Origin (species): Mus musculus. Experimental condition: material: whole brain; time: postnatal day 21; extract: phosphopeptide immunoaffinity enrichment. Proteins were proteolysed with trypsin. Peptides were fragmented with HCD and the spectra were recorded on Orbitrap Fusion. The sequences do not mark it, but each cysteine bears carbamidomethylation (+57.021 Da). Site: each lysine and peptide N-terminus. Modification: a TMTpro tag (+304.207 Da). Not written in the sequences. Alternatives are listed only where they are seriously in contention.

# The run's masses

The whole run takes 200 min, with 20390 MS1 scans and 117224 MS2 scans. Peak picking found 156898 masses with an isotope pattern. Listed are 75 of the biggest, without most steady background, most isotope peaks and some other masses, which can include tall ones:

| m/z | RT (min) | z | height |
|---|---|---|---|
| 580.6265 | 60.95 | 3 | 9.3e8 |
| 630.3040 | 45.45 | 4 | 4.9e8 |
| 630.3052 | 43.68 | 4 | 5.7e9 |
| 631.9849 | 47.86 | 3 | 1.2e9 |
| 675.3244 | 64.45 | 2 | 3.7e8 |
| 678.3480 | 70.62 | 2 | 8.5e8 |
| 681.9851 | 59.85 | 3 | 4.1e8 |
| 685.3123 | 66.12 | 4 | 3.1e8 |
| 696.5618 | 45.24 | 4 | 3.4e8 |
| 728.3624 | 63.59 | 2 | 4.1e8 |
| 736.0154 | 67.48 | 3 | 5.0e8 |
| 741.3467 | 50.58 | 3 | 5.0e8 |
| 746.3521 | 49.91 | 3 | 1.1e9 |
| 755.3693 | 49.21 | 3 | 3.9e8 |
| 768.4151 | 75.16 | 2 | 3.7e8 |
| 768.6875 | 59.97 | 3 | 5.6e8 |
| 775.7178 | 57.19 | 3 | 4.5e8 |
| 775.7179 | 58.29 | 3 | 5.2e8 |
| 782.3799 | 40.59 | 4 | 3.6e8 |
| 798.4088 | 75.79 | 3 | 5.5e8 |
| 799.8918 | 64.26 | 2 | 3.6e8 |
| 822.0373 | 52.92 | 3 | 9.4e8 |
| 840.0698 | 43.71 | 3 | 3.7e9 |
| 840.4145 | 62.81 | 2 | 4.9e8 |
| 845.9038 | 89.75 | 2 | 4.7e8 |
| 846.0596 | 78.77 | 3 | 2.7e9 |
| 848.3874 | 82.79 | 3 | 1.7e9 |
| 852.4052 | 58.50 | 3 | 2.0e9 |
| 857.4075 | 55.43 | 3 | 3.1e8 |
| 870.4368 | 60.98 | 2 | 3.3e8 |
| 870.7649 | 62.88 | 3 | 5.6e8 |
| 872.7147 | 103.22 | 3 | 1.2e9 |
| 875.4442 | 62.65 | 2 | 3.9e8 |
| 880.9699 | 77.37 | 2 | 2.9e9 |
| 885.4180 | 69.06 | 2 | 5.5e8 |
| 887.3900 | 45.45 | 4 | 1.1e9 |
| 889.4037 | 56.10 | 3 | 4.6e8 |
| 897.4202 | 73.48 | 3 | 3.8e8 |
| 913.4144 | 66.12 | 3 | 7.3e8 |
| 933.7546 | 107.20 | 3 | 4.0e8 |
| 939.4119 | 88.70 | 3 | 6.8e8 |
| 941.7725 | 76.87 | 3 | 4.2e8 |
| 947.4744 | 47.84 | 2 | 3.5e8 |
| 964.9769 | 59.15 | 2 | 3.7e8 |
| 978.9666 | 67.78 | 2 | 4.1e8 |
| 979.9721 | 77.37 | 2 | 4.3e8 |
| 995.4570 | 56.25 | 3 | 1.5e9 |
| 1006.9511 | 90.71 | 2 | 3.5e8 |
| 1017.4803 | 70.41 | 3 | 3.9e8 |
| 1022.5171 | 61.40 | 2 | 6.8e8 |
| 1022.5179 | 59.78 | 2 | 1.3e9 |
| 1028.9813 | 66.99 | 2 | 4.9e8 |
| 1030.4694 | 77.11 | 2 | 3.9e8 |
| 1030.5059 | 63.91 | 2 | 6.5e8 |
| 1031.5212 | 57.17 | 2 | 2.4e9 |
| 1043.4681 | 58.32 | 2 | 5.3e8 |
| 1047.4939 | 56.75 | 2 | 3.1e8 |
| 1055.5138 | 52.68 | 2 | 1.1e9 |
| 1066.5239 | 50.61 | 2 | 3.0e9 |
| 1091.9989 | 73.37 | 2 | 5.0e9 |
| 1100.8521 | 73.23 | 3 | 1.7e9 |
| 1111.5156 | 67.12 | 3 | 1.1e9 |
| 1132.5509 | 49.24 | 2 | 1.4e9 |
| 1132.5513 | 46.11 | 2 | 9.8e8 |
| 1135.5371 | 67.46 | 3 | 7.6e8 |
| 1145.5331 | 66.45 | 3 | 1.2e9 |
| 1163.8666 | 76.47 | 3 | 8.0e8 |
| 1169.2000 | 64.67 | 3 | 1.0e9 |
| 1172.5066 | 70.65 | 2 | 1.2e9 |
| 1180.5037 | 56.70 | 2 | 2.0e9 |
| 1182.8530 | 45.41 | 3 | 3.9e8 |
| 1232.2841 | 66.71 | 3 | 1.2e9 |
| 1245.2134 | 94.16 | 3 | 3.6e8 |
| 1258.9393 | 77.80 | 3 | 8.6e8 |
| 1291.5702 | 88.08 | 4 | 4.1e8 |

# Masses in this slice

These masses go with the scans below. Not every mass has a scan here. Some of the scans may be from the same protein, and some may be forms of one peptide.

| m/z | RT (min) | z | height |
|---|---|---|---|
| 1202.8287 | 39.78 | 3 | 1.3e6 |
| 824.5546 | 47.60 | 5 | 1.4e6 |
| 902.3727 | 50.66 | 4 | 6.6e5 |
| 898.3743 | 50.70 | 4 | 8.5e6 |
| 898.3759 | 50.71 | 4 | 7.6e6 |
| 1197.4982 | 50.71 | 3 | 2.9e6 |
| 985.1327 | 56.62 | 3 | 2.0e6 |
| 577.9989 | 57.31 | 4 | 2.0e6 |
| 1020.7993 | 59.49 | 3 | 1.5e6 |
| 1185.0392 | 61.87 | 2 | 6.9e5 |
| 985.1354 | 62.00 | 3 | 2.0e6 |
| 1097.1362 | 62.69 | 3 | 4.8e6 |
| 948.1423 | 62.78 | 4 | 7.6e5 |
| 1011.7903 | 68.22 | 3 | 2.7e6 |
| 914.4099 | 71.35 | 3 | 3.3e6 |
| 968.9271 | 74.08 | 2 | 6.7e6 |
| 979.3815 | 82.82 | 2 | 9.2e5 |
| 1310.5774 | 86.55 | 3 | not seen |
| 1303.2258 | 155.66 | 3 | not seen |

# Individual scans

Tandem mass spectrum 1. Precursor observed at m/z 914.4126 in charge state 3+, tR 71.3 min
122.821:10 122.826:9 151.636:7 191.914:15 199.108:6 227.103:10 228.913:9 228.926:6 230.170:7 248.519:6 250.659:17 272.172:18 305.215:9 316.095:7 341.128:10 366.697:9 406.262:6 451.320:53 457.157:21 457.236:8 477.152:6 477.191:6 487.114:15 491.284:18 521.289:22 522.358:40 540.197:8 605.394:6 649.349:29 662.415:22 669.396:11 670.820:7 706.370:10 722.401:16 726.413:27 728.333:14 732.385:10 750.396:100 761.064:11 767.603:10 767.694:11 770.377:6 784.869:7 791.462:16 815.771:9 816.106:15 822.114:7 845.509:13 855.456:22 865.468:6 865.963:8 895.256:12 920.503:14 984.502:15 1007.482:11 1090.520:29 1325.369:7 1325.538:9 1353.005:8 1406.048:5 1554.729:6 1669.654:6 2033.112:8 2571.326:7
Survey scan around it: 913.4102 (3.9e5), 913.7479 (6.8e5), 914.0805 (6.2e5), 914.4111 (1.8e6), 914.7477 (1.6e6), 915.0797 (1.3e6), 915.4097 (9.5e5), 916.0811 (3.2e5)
What each peak is: 451.320 is y1+ +K; 522.358 is y2+ +A; 669.396 is y3+ +M[Oxidation]; 726.413 is y4+ +G; 855.456 is y5+ +E; 984.502 is y6+ +E; 406.262 is b1+ +T; 521.289 is b2+ +D; 649.349 is b3+ +Q; 750.396 is b4+ +T; 1007.482 is b6+ +PC; 605.394 is y3-CH4SO+; 662.415 is y4-CH4SO+; 791.462 is y5-CH4SO+; 920.503 is y6-CH4SO+; 732.385 is b4-H2O+; 1090.520 is b7-H3PO4+; 722.401 is a4+; 199.108 is int TP; 227.103 is int PE; 457.157 is int PEDD; 305.215 is cleaved tag
Candidate: TDQTPCT[Phospho]PEDDLEEGM[Oxidation]AK
Match confidence: near certain
Source protein: Janus kinase and microtubule-interacting protein 3 (Jakmip3, Q5DTN8)

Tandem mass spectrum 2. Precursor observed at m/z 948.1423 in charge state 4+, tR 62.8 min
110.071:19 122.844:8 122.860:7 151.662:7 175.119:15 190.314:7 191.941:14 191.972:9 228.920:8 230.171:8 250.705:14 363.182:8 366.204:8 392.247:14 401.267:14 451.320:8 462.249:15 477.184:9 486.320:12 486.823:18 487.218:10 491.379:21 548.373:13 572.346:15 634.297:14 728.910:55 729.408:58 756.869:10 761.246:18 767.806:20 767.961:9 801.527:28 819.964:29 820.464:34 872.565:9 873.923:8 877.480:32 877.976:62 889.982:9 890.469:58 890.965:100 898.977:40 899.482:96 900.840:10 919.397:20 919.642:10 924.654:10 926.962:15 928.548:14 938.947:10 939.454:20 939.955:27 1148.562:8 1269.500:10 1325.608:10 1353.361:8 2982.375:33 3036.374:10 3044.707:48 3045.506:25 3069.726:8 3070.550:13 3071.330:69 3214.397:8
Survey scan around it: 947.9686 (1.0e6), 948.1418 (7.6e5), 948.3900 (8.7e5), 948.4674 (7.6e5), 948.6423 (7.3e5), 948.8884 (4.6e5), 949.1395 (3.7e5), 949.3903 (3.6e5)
What each peak is: 175.119 is y1+ +R; 363.182 is y3+ +GM; 462.249 is y4+ +V; 634.297 is y6+ +GD; 392.247 is b1+ +S; 110.071 is immonium H
Candidate: SPAGGGGS[Phospho]SAN[Deamidated]GGLHFSEPESGCSSDDEHGDVGMR
Match confidence: long shot
Other contenders: SPAGGGGS[Phospho]SANGGLHFSEPESGCSSDDEHGDVGMR with an M+1 precursor (long shot); SPAGGGGSS[Phospho]ANGGLHFSEPESGCSSDDEHGDVGMR with an M+1 precursor (long shot)
Source protein: REST corepressor 3 (Rcor3, Q6PGA0), if the peptide is right

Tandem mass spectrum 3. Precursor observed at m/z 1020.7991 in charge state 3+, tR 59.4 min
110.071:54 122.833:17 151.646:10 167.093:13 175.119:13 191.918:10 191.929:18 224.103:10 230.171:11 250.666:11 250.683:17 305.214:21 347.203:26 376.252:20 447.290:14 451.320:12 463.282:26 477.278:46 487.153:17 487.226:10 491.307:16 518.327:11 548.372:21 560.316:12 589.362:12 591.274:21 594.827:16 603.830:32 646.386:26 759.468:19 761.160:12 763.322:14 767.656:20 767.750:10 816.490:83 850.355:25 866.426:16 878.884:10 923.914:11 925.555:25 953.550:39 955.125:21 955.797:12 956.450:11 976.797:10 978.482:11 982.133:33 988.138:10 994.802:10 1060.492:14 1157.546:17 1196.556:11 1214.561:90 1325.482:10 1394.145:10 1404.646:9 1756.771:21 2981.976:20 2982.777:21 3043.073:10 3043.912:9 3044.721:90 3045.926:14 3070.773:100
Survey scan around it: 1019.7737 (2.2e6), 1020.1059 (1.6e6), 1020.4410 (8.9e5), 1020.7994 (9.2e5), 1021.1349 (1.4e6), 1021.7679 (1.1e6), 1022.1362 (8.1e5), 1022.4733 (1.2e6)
What each peak is: 175.119 is y1+ +R; 347.203 is y3+ +TA; 591.274 is y5+ +ED; 763.322 is y7+ +GD; 850.355 is y8+ +S; 1060.492 is y10+ +PI; 1157.546 is y11+ +P; 1214.561 is y12+ +G; 1756.771 is y18+; 878.884 is y18++; 376.252 is b1+ +A; 447.290 is b2+ +A; 518.327 is b3+ +A; 589.362 is b4+ +A; 646.386 is b5+ +G; 759.468 is b6+ +L; 816.490 is b7+ +G; 953.550 is b8+ +H; 477.278 is b8++; 923.914 is b17++; 1196.556 is y12-H2O+; 560.316 is b10-H3PO4++; 603.830 is b11-H3PO4++; 925.555 is a8+; 988.138 is parent-H3PO4+++; 110.071 is immonium H; 305.214 is cleaved tag
Candidate: AAAAGLGHPS[Phospho]SPGGSEDGPPISGDEDTAR
Match confidence: toss-up
Other contenders: AAAAGLGHPSS[Phospho]PGGSEDGPPISGDEDTAR (toss-up)
Positional isomers that this scan does not fully resolve.
Source protein: AT-rich interactive domain-containing protein 3A (Arid3a, Q62431)

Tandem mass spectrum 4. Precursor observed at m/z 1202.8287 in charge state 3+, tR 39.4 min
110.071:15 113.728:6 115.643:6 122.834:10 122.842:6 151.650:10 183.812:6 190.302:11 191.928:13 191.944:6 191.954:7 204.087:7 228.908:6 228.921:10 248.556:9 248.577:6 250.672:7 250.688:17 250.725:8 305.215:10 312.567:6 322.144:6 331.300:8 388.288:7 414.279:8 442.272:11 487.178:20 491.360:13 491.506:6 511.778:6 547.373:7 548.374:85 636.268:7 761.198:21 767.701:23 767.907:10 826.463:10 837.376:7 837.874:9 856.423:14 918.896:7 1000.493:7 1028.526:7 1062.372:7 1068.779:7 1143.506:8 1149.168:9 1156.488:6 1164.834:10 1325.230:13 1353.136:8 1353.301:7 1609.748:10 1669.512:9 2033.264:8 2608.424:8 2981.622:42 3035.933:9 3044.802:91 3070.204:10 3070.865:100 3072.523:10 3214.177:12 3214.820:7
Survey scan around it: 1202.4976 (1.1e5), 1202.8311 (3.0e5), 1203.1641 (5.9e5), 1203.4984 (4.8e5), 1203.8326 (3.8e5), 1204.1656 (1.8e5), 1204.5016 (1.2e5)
What each peak is: 548.374 is y2+ +PK; 826.463 is y4+ +YD; 1028.526 is y6+ +SD; 837.376 is y12++; 442.272 is b1+ +H; 856.423 is b5+; 414.279 is a1+; 110.071 is immonium H; 305.215 is cleaved tag; 837.874 is y12++ 13C
Candidate: HNQGDS[Phospho]DDDVEEAHPM[Oxidation]DGNDSDYDPK
Match confidence: toss-up
Source protein: REST corepressor 3 (Rcor3, Q6PGA0), if the peptide is right

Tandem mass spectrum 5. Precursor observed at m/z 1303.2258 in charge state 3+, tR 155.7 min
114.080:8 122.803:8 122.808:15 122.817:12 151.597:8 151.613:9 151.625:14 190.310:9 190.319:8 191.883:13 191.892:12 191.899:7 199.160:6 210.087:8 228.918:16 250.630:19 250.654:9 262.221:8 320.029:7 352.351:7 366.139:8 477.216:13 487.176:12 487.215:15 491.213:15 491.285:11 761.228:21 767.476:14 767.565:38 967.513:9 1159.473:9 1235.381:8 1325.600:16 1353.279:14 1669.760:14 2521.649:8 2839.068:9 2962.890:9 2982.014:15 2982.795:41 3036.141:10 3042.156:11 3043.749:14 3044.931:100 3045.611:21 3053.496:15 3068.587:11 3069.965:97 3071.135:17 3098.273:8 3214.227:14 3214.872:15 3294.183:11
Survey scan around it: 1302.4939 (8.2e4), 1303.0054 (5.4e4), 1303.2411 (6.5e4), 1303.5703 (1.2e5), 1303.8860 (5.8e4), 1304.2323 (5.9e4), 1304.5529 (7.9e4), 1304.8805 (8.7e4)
What each peak is: no ion series assigned
Candidate: unknown

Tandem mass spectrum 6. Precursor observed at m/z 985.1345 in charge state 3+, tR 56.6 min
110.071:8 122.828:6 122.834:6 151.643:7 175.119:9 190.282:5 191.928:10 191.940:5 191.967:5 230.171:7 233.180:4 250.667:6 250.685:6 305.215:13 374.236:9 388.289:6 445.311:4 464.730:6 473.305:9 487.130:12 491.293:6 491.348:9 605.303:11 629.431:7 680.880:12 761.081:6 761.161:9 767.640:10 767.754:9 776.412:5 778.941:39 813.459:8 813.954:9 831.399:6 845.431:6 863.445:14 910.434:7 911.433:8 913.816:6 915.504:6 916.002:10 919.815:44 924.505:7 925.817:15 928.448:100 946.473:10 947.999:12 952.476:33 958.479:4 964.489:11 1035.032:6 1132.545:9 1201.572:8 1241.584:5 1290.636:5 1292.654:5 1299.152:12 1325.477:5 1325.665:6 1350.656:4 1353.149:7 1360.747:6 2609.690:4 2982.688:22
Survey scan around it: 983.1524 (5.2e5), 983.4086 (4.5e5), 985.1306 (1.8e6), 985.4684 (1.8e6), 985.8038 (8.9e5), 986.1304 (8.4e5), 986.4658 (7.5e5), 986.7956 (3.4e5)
What each peak is: 175.119 is y1+ +R; 605.303 is y7+; 831.399 is y9+ +PE; 928.448 is y10+ +P; 464.730 is y10++; 1360.747 is y11+ +K; 680.880 is y11++; 778.941 is y13++ +PV; 1241.584 is y22++; 910.434 is y10-H2O+; 911.433 is y10-NH3+; 813.459 is y14-H3PO4++; 947.999 is y17-H3PO4++; 1035.032 is y19-H3PO4++; 473.305 is b2-H3PO4+; 776.412 is b5-H3PO4+; 863.445 is b6-H3PO4+; 1132.545 is b9-H3PO4+; 964.489 is b13-H3PO4++; 952.476 is parent-H3PO4+++; 629.431 is int PVK; 305.215 is cleaved tag; 813.954 is y14-H3PO4++ 13C
Candidate: S[Phospho]VSESSPGDS[Phospho]PVKPPEGSSGAAR
Match confidence: very likely
Other contenders: SVS[Phospho]ESSPGDS[Phospho]PVKPPEGSSGAAR (long shot)
Positional isomers that this scan does not fully resolve.
Source protein: Caskin-1 (Caskin1, Q6P9K8)

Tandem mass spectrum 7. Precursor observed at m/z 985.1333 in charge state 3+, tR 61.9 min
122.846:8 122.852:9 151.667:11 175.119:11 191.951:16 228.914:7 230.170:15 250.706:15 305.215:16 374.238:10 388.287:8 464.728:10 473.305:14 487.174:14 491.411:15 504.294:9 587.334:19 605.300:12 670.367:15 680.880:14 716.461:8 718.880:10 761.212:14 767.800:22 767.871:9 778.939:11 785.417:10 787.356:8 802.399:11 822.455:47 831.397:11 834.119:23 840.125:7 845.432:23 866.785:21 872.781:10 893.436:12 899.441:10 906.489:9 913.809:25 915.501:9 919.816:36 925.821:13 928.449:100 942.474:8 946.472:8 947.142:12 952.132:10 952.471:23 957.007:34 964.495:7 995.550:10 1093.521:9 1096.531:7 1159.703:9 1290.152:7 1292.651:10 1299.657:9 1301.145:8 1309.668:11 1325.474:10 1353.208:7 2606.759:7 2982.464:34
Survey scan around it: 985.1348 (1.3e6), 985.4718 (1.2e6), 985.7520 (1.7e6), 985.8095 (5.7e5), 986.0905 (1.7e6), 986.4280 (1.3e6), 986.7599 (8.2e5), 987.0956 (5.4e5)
The same precursor as scan 6, but 5 min later. A modification may sit on another residue here, which would move the fragments between the two sites. Recurring here: scan 6's y1+, y7+, y9+, y10+, y10++, y11++ and y13++.
What each peak is: 175.119 is y1+ +R; 605.300 is y7+; 831.397 is y9+ +PE; 928.449 is y10+ +P; 464.728 is y10++; 680.880 is y11++ +K; 778.939 is y13++ +PV; 822.455 is y14++ +S; 957.007 is y17++ +PGD; 787.356 is b4+; 473.305 is b2-H3PO4+; 964.495 is b13-H3PO4++; 952.471 is parent-H3PO4+++; 716.461 is int SPVK; 305.215 is cleaved tag
Candidate: S[Phospho]VSESS[Phospho]PGDSPVKPPEGSSGAAR
Match confidence: likely
Other contenders: S[Phospho]VSES[Phospho]SPGDSPVKPPEGSSGAAR (long shot); SVS[Phospho]ESS[Phospho]PGDSPVKPPEGSSGAAR (long shot)
Positional isomers that this scan does not fully resolve.
Source protein: Caskin-1 (Caskin1, Q6P9K8)

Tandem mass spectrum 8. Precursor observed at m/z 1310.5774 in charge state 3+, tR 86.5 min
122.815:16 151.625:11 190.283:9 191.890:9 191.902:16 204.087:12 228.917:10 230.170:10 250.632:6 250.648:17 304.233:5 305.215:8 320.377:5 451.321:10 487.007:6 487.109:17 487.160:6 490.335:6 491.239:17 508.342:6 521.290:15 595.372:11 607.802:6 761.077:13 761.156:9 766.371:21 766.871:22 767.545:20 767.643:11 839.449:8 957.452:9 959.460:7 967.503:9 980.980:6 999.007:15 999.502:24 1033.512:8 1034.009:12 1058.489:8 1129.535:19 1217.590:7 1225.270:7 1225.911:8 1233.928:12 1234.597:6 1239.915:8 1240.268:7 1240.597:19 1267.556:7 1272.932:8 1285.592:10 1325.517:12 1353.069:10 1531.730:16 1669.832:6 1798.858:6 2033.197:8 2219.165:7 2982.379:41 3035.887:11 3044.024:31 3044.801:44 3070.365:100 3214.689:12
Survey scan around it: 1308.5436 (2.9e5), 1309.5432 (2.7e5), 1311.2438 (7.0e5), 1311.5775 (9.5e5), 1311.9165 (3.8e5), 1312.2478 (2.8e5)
What each peak is: 451.321 is y1+ +K; 508.342 is y2+ +G; 595.372 is y3+ +S; 839.449 is y5+ +ED; 967.503 is y6+ +Q; 1531.730 is y11+; 766.371 is y11++; 999.007 is y16++; 1234.597 is y21++; 521.290 is b2+ +TD; 490.335 is y2-H2O+; 1033.512 is y17-H2O++; 1034.009 is y17-NH3++; 305.215 is cleaved tag; 766.871 is y11++ 13C; 999.502 is y16++ 13C
Candidate: TDSFS[Phospho]NTASS[Phospho]PDATSPTGPLPSDQHQEDSGK
Match confidence: long shot
Other contenders: TDSFS[Phospho]NTASSPDATS[Phospho]PTGPLPSDQHQEDSGK (long shot); TDS[Phospho]FSNTASS[Phospho]PDATSPTGPLPSDQHQEDSGK (long shot); TDSFSNTASS[Phospho]PDATS[Phospho]PTGPLPSDQHQEDSGK (long shot)
Positional isomers that this scan does not fully resolve.
Source protein: Rho GTPase-activating protein 25 (Arhgap25, Q8BYW1), if the peptide is right

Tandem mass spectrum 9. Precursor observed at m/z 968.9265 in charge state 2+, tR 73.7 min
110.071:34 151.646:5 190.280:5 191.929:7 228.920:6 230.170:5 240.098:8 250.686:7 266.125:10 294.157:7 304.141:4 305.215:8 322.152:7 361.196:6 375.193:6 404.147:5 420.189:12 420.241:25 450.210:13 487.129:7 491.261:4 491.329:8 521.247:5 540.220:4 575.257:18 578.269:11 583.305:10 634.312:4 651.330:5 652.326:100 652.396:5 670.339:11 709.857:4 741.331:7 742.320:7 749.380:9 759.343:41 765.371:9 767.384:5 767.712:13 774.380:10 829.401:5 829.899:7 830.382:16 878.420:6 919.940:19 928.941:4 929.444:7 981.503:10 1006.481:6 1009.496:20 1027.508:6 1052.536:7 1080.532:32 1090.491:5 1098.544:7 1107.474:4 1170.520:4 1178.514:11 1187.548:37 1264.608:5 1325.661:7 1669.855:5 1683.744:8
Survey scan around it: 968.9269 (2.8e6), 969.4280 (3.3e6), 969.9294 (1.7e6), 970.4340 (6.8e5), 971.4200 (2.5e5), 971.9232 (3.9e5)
What each peak is: 575.257 is y4+; 759.343 is y6+ +PS; 830.382 is y7+ +A; 1090.491 is y9+ +PY; 1187.548 is y10+ +P; 420.241 is b1+ +D; 583.305 is b2+ +Y; 1107.474 is b6+; 1178.514 is b7+ +A; 420.189 is y3-H2O+; 741.331 is y6-H2O+; 742.320 is y6-NH3+; 1170.520 is y10-NH3+; 652.326 is b3-H3PO4+; 749.380 is b4-H3PO4+; 1009.496 is b6-H3PO4+; 1080.532 is b7-H3PO4+; 1264.608 is b9-H3PO4+; 765.371 is b11-H3PO4++; 829.401 is b12-H3PO4++; 919.940 is parent-H3PO4++; 266.125 is int HQ; 304.141 is int PSH-H2O; 322.152 is int PSH; 450.210 is int PSHQ; 578.269 is int PSHQQ; 110.071 is immonium H; 305.215 is cleaved tag; 829.899 is b12-H3PO4++ 13C
Candidate: DYS[Phospho]PPYAPSHQQY
Match confidence: near certain
Source protein: Zinc finger CCCH domain-containing protein 4 (Zc3h4, Q6ZPZ3)

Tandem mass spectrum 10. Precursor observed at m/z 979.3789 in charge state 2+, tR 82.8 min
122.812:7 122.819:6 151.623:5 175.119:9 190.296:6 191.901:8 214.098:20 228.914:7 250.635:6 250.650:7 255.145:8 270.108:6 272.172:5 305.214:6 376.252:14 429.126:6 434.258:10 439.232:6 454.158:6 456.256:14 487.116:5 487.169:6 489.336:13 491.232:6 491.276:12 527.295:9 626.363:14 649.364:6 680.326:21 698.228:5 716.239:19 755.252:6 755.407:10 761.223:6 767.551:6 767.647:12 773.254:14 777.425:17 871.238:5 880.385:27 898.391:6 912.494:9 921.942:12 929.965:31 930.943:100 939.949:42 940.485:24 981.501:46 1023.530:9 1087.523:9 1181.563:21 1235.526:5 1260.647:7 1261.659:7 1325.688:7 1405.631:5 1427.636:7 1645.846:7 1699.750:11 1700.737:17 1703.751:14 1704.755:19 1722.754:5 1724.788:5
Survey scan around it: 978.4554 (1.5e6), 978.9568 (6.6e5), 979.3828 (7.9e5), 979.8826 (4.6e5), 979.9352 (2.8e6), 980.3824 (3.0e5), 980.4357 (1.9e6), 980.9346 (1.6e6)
What each peak is: 871.238 is y8+; 376.252 is b1+ +A; 489.336 is b2+ +I; 649.364 is b3+ +C; 777.425 is b4+ +Q; 940.485 is b5+ +Y; 1087.523 is b6+ +M[Oxidation]; 716.239 is y7-H3PO4+; 773.254 is y8-H3PO4+; 1023.530 is b6-CH4SO+; 912.494 is a5+; 305.214 is cleaved tag
Candidate: AICQYM[Oxidation]GPGDS[Phospho]DED
Match confidence: near certain
Source protein: G-patch domain and KOW motifs-containing protein (Gpkow, Q56A08)

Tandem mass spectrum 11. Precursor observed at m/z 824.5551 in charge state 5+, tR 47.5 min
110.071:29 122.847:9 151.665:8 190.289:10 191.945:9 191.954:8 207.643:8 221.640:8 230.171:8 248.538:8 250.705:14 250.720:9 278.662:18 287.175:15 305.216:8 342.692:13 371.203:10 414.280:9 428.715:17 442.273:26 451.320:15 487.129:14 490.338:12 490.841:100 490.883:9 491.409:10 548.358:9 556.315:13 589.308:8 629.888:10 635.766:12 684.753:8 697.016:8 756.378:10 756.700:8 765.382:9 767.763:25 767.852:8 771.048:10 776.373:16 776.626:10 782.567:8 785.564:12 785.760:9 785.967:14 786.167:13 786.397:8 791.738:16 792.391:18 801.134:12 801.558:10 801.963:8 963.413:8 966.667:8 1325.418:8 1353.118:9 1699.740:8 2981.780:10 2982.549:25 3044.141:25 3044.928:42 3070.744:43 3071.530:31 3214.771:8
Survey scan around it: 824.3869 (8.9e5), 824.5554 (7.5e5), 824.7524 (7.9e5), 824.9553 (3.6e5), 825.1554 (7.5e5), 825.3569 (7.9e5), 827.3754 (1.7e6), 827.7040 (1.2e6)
What each peak is: 451.320 is y1+ +K; 490.841 is y3++ +PK; 548.358 is y4++ +D; 629.888 is y5++ +Y; 442.273 is b1+ +H; 221.640 is b1++; 556.315 is b2+ +N; 278.662 is b2++; 342.692 is b3++ +Q; 371.203 is b4++ +G; 428.715 is b5++ +D; 684.753 is b9++; 635.766 is b9-H3PO4++; 414.280 is a1+; 110.071 is immonium H; 305.216 is cleaved tag
Candidate: HNQGDS[Phospho]DDDVEEAHPM[Oxidation]DGNDS[Phospho]DYDPKK
Match confidence: very likely
Other contenders: HNQGDS[Phospho]DDDVEEAHPM[Oxidation]DGNDSDY[Phospho]DPKK (long shot)
Positional isomers that this scan does not fully resolve.
Source protein: REST corepressor 3 (Rcor3, Q6PGA0)

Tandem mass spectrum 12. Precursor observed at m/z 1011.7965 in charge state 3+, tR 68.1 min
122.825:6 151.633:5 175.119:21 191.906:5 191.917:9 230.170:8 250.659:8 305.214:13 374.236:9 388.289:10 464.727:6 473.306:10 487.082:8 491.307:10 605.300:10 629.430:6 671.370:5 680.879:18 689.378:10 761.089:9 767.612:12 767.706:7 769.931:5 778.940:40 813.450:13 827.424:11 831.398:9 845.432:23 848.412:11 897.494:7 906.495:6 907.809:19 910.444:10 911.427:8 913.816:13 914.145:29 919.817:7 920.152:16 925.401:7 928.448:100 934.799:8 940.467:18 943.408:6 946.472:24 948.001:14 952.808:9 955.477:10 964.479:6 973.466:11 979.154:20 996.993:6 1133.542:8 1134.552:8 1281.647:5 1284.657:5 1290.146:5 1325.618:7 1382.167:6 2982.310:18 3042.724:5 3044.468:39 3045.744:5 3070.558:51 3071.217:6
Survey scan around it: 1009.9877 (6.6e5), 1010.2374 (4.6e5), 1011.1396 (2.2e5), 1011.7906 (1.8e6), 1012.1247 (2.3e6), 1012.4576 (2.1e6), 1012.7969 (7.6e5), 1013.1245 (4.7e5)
What each peak is: 175.119 is y1+ +R; 605.300 is y7+; 831.398 is y9+ +PE; 928.448 is y10+ +P; 464.727 is y10++; 680.879 is y11++ +K; 778.940 is y13++ +PV; 996.993 is y17++; 910.444 is y10-H2O+; 911.427 is y10-NH3+; 769.931 is y13-H2O++; 813.450 is y14-H3PO4++; 948.001 is y17-H3PO4++; 473.306 is b2-H3PO4+; 689.378 is b4-H3PO4+; 943.408 is b6-H3PO4+; 629.430 is int PVK; 305.214 is cleaved tag
Candidate: S[Phospho]VSESS[Phospho]PGDS[Phospho]PVKPPEGSSGAAR
Match confidence: long shot
Other contenders: SVS[Phospho]ESS[Phospho]PGDS[Phospho]PVKPPEGSSGAAR (long shot); SVSES[Phospho]S[Phospho]PGDS[Phospho]PVKPPEGSSGAAR (long shot)
Positional isomers that this scan does not fully resolve.
Source protein: Caskin-1 (Caskin1, Q6P9K8)

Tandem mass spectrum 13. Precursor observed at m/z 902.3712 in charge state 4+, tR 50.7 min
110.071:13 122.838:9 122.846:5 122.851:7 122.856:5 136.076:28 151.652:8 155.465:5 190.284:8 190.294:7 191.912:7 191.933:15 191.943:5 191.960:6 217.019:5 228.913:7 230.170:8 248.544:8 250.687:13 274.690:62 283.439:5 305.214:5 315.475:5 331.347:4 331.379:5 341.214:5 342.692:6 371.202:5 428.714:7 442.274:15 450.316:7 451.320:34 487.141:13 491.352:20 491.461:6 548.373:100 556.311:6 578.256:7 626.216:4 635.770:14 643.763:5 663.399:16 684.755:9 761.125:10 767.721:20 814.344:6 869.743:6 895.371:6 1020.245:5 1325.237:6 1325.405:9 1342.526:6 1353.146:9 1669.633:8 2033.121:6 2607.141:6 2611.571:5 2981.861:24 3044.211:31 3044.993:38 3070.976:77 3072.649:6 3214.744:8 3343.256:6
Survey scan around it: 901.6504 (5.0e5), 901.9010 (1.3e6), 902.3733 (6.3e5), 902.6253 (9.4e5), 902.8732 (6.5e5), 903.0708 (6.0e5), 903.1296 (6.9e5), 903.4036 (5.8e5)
Against scan 11, this peptide measures about 512.28 Da lighter. Recurring here: scan 11's b1+, b2+, b3++, b4++, b5++, b9++ and y1+.
What each peak is: 451.320 is y1+ +K; 548.373 is y2+ +P; 274.690 is y2++; 663.399 is y3+ +D; 442.274 is b1+ +H; 556.311 is b2+ +N; 342.692 is b3++ +Q; 371.202 is b4++ +G; 428.714 is b5++ +D; 684.755 is b9++; 578.256 is b8-H3PO4++; 635.770 is b9-H3PO4++; 814.344 is b12-H3PO4++; 110.071 is immonium H; 136.076 is immonium Y; 305.214 is cleaved tag
Candidate: HNQGDS[Phospho]DDDVEEAHPM[Oxidation]DGNDSDYDPK
Match confidence: very likely
Source protein: REST corepressor 3 (Rcor3, Q6PGA0)

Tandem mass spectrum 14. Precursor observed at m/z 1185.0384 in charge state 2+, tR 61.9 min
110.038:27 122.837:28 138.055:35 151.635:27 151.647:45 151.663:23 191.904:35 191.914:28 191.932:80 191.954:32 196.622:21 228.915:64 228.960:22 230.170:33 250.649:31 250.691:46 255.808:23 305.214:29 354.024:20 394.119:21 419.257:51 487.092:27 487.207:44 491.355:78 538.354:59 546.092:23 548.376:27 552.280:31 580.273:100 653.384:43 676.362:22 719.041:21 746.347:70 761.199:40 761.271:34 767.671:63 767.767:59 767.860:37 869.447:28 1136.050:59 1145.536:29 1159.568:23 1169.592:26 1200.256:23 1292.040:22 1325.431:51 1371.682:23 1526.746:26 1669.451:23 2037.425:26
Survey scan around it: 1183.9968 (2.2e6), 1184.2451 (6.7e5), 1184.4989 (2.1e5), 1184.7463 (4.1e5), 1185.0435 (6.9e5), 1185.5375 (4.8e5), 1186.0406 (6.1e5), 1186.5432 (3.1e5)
What each peak is: 538.354 is y2+ +SK; 653.384 is y3+ +D; 869.447 is y5+ +TD; 1169.592 is y9+; 580.273 is b2+ +N[Deamidated]C; 746.347 is b4-H3PO4+; 552.280 is a2+; 1136.050 is parent-H3PO4++; 305.214 is cleaved tag
Candidate: N[Deamidated]CPS[Phospho]PMQTGAATDDSK
Match confidence: likely
Source protein: ELAV-like protein 4 (Elavl4, Q61701), if the peptide is right

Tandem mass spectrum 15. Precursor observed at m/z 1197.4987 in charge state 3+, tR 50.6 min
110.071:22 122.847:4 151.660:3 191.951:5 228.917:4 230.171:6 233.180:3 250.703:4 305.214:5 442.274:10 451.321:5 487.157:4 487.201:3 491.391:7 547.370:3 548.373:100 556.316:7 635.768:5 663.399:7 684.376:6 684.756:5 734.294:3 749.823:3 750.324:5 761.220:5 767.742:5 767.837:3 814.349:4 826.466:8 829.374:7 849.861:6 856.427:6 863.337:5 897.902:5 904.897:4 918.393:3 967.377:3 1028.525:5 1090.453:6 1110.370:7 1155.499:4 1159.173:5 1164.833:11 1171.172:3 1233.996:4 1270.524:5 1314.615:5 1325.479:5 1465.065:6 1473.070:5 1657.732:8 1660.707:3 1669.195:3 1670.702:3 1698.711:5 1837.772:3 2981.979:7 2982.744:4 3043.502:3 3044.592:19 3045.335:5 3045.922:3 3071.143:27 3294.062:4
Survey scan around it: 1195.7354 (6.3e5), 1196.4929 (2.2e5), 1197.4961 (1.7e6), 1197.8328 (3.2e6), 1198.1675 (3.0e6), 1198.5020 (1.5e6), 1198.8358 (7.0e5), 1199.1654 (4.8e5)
Relative to scan 13, the neutral mass is about 15.98 Da lighter. Shared peaks include that scan's b1+, b2+, b9++, y1+, y2+ and y3+.
What each peak is: 451.321 is y1+ +K; 548.373 is y2+ +P; 663.399 is y3+ +D; 826.466 is y4+ +Y; 1028.525 is y6+ +SD; 1314.615 is y9+ +GND; 1657.732 is y12+ +PMD; 829.374 is y12++; 897.902 is y13++ +H; 442.274 is b1+ +H; 556.316 is b2+ +N; 684.376 is b3+ +Q; 856.427 is b5+ +GD; 684.756 is b9++; 734.294 is b10++ +V; 863.337 is b12++ +EE; 967.377 is b14++ +AH; 1155.499 is b8-H3PO4+; 1270.524 is b9-H3PO4+; 635.768 is b9-H3PO4++; 749.823 is b11-H3PO4++; 814.349 is b12-H3PO4++; 1698.711 is b13-H3PO4+; 849.861 is b13-H3PO4++; 918.393 is b14-H3PO4++; 1473.070 is b24-H3PO4++; 1164.833 is parent-H3PO4+++; 110.071 is immonium H; 305.214 is cleaved tag; 750.324 is b11-H3PO4++ 13C
Candidate: HNQGDS[Phospho]DDDVEEAHPMDGNDSDYDPK
Match confidence: near certain
Source protein: REST corepressor 3 (Rcor3, Q6PGA0)

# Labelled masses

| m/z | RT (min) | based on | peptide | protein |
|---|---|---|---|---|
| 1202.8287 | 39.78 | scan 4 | HNQGDS[Phospho]DDDVEEAHPM[Oxidation]DGNDSDYDPK (uncertain) | Rcor3, if the peptide is right |
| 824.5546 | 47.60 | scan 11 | HNQGDS[Phospho]DDDVEEAHPM[Oxidation]DGNDS[Phospho]DYDPKK (site uncertain) | Rcor3 |
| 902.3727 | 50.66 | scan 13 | HNQGDS[Phospho]DDDVEEAHPM[Oxidation]DGNDSDYDPK | Rcor3 |
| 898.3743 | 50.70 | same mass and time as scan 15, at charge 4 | HNQGDS[Phospho]DDDVEEAHPMDGNDSDYDPK | Rcor3 |
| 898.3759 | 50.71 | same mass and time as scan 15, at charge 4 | HNQGDS[Phospho]DDDVEEAHPMDGNDSDYDPK | Rcor3 |
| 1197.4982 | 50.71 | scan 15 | HNQGDS[Phospho]DDDVEEAHPMDGNDSDYDPK | Rcor3 |
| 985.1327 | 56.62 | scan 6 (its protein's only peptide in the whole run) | S[Phospho]VSESSPGDS[Phospho]PVKPPEGSSGAAR (site uncertain) | Caskin1 (rests on one peptide) |
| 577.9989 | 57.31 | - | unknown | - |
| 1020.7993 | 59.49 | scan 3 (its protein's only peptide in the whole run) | AAAAGLGHPS[Phospho]SPGGSEDGPPISGDEDTAR (site uncertain) | Arid3a (rests on one peptide) |
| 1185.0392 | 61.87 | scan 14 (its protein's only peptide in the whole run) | N[Deamidated]CPS[Phospho]PMQTGAATDDSK (uncertain) | Elavl4, if the peptide is right (rests on one peptide) |
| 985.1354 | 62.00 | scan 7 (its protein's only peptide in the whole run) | S[Phospho]VSESS[Phospho]PGDSPVKPPEGSSGAAR (site uncertain) | Caskin1 (rests on one peptide) |
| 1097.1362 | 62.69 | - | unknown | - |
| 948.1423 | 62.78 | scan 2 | SPAGGGGS[Phospho]SAN[Deamidated]GGLHFSEPESGCSSDDEHGDVGMR (only a guess) | Rcor3, if the peptide is right |
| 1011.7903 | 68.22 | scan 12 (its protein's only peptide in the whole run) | S[Phospho]VSESS[Phospho]PGDS[Phospho]PVKPPEGSSGAAR (site uncertain) | Caskin1 (rests on one peptide) |
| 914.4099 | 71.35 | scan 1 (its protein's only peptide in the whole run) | TDQTPCT[Phospho]PEDDLEEGM[Oxidation]AK | Jakmip3 (rests on one peptide) |
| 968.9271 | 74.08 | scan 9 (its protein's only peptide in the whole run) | DYS[Phospho]PPYAPSHQQY | Zc3h4 (rests on one peptide) |
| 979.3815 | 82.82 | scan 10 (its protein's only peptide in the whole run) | AICQYM[Oxidation]GPGDS[Phospho]DED | Gpkow (rests on one peptide) |
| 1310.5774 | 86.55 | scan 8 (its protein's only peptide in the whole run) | TDSFS[Phospho]NTASS[Phospho]PDATSPTGPLPSDQHQEDSGK (only a guess) | Arhgap25, if the peptide is right (rests on one peptide) |
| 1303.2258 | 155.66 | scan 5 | unknown | - |

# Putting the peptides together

- Scans 11, 13 and 15: 2 peptides of REST corepressor 3 (Rcor3, Q6PGA0). These scans cover residues 207-233 of its 451 residues. Scans 2 and 4 may belong here too.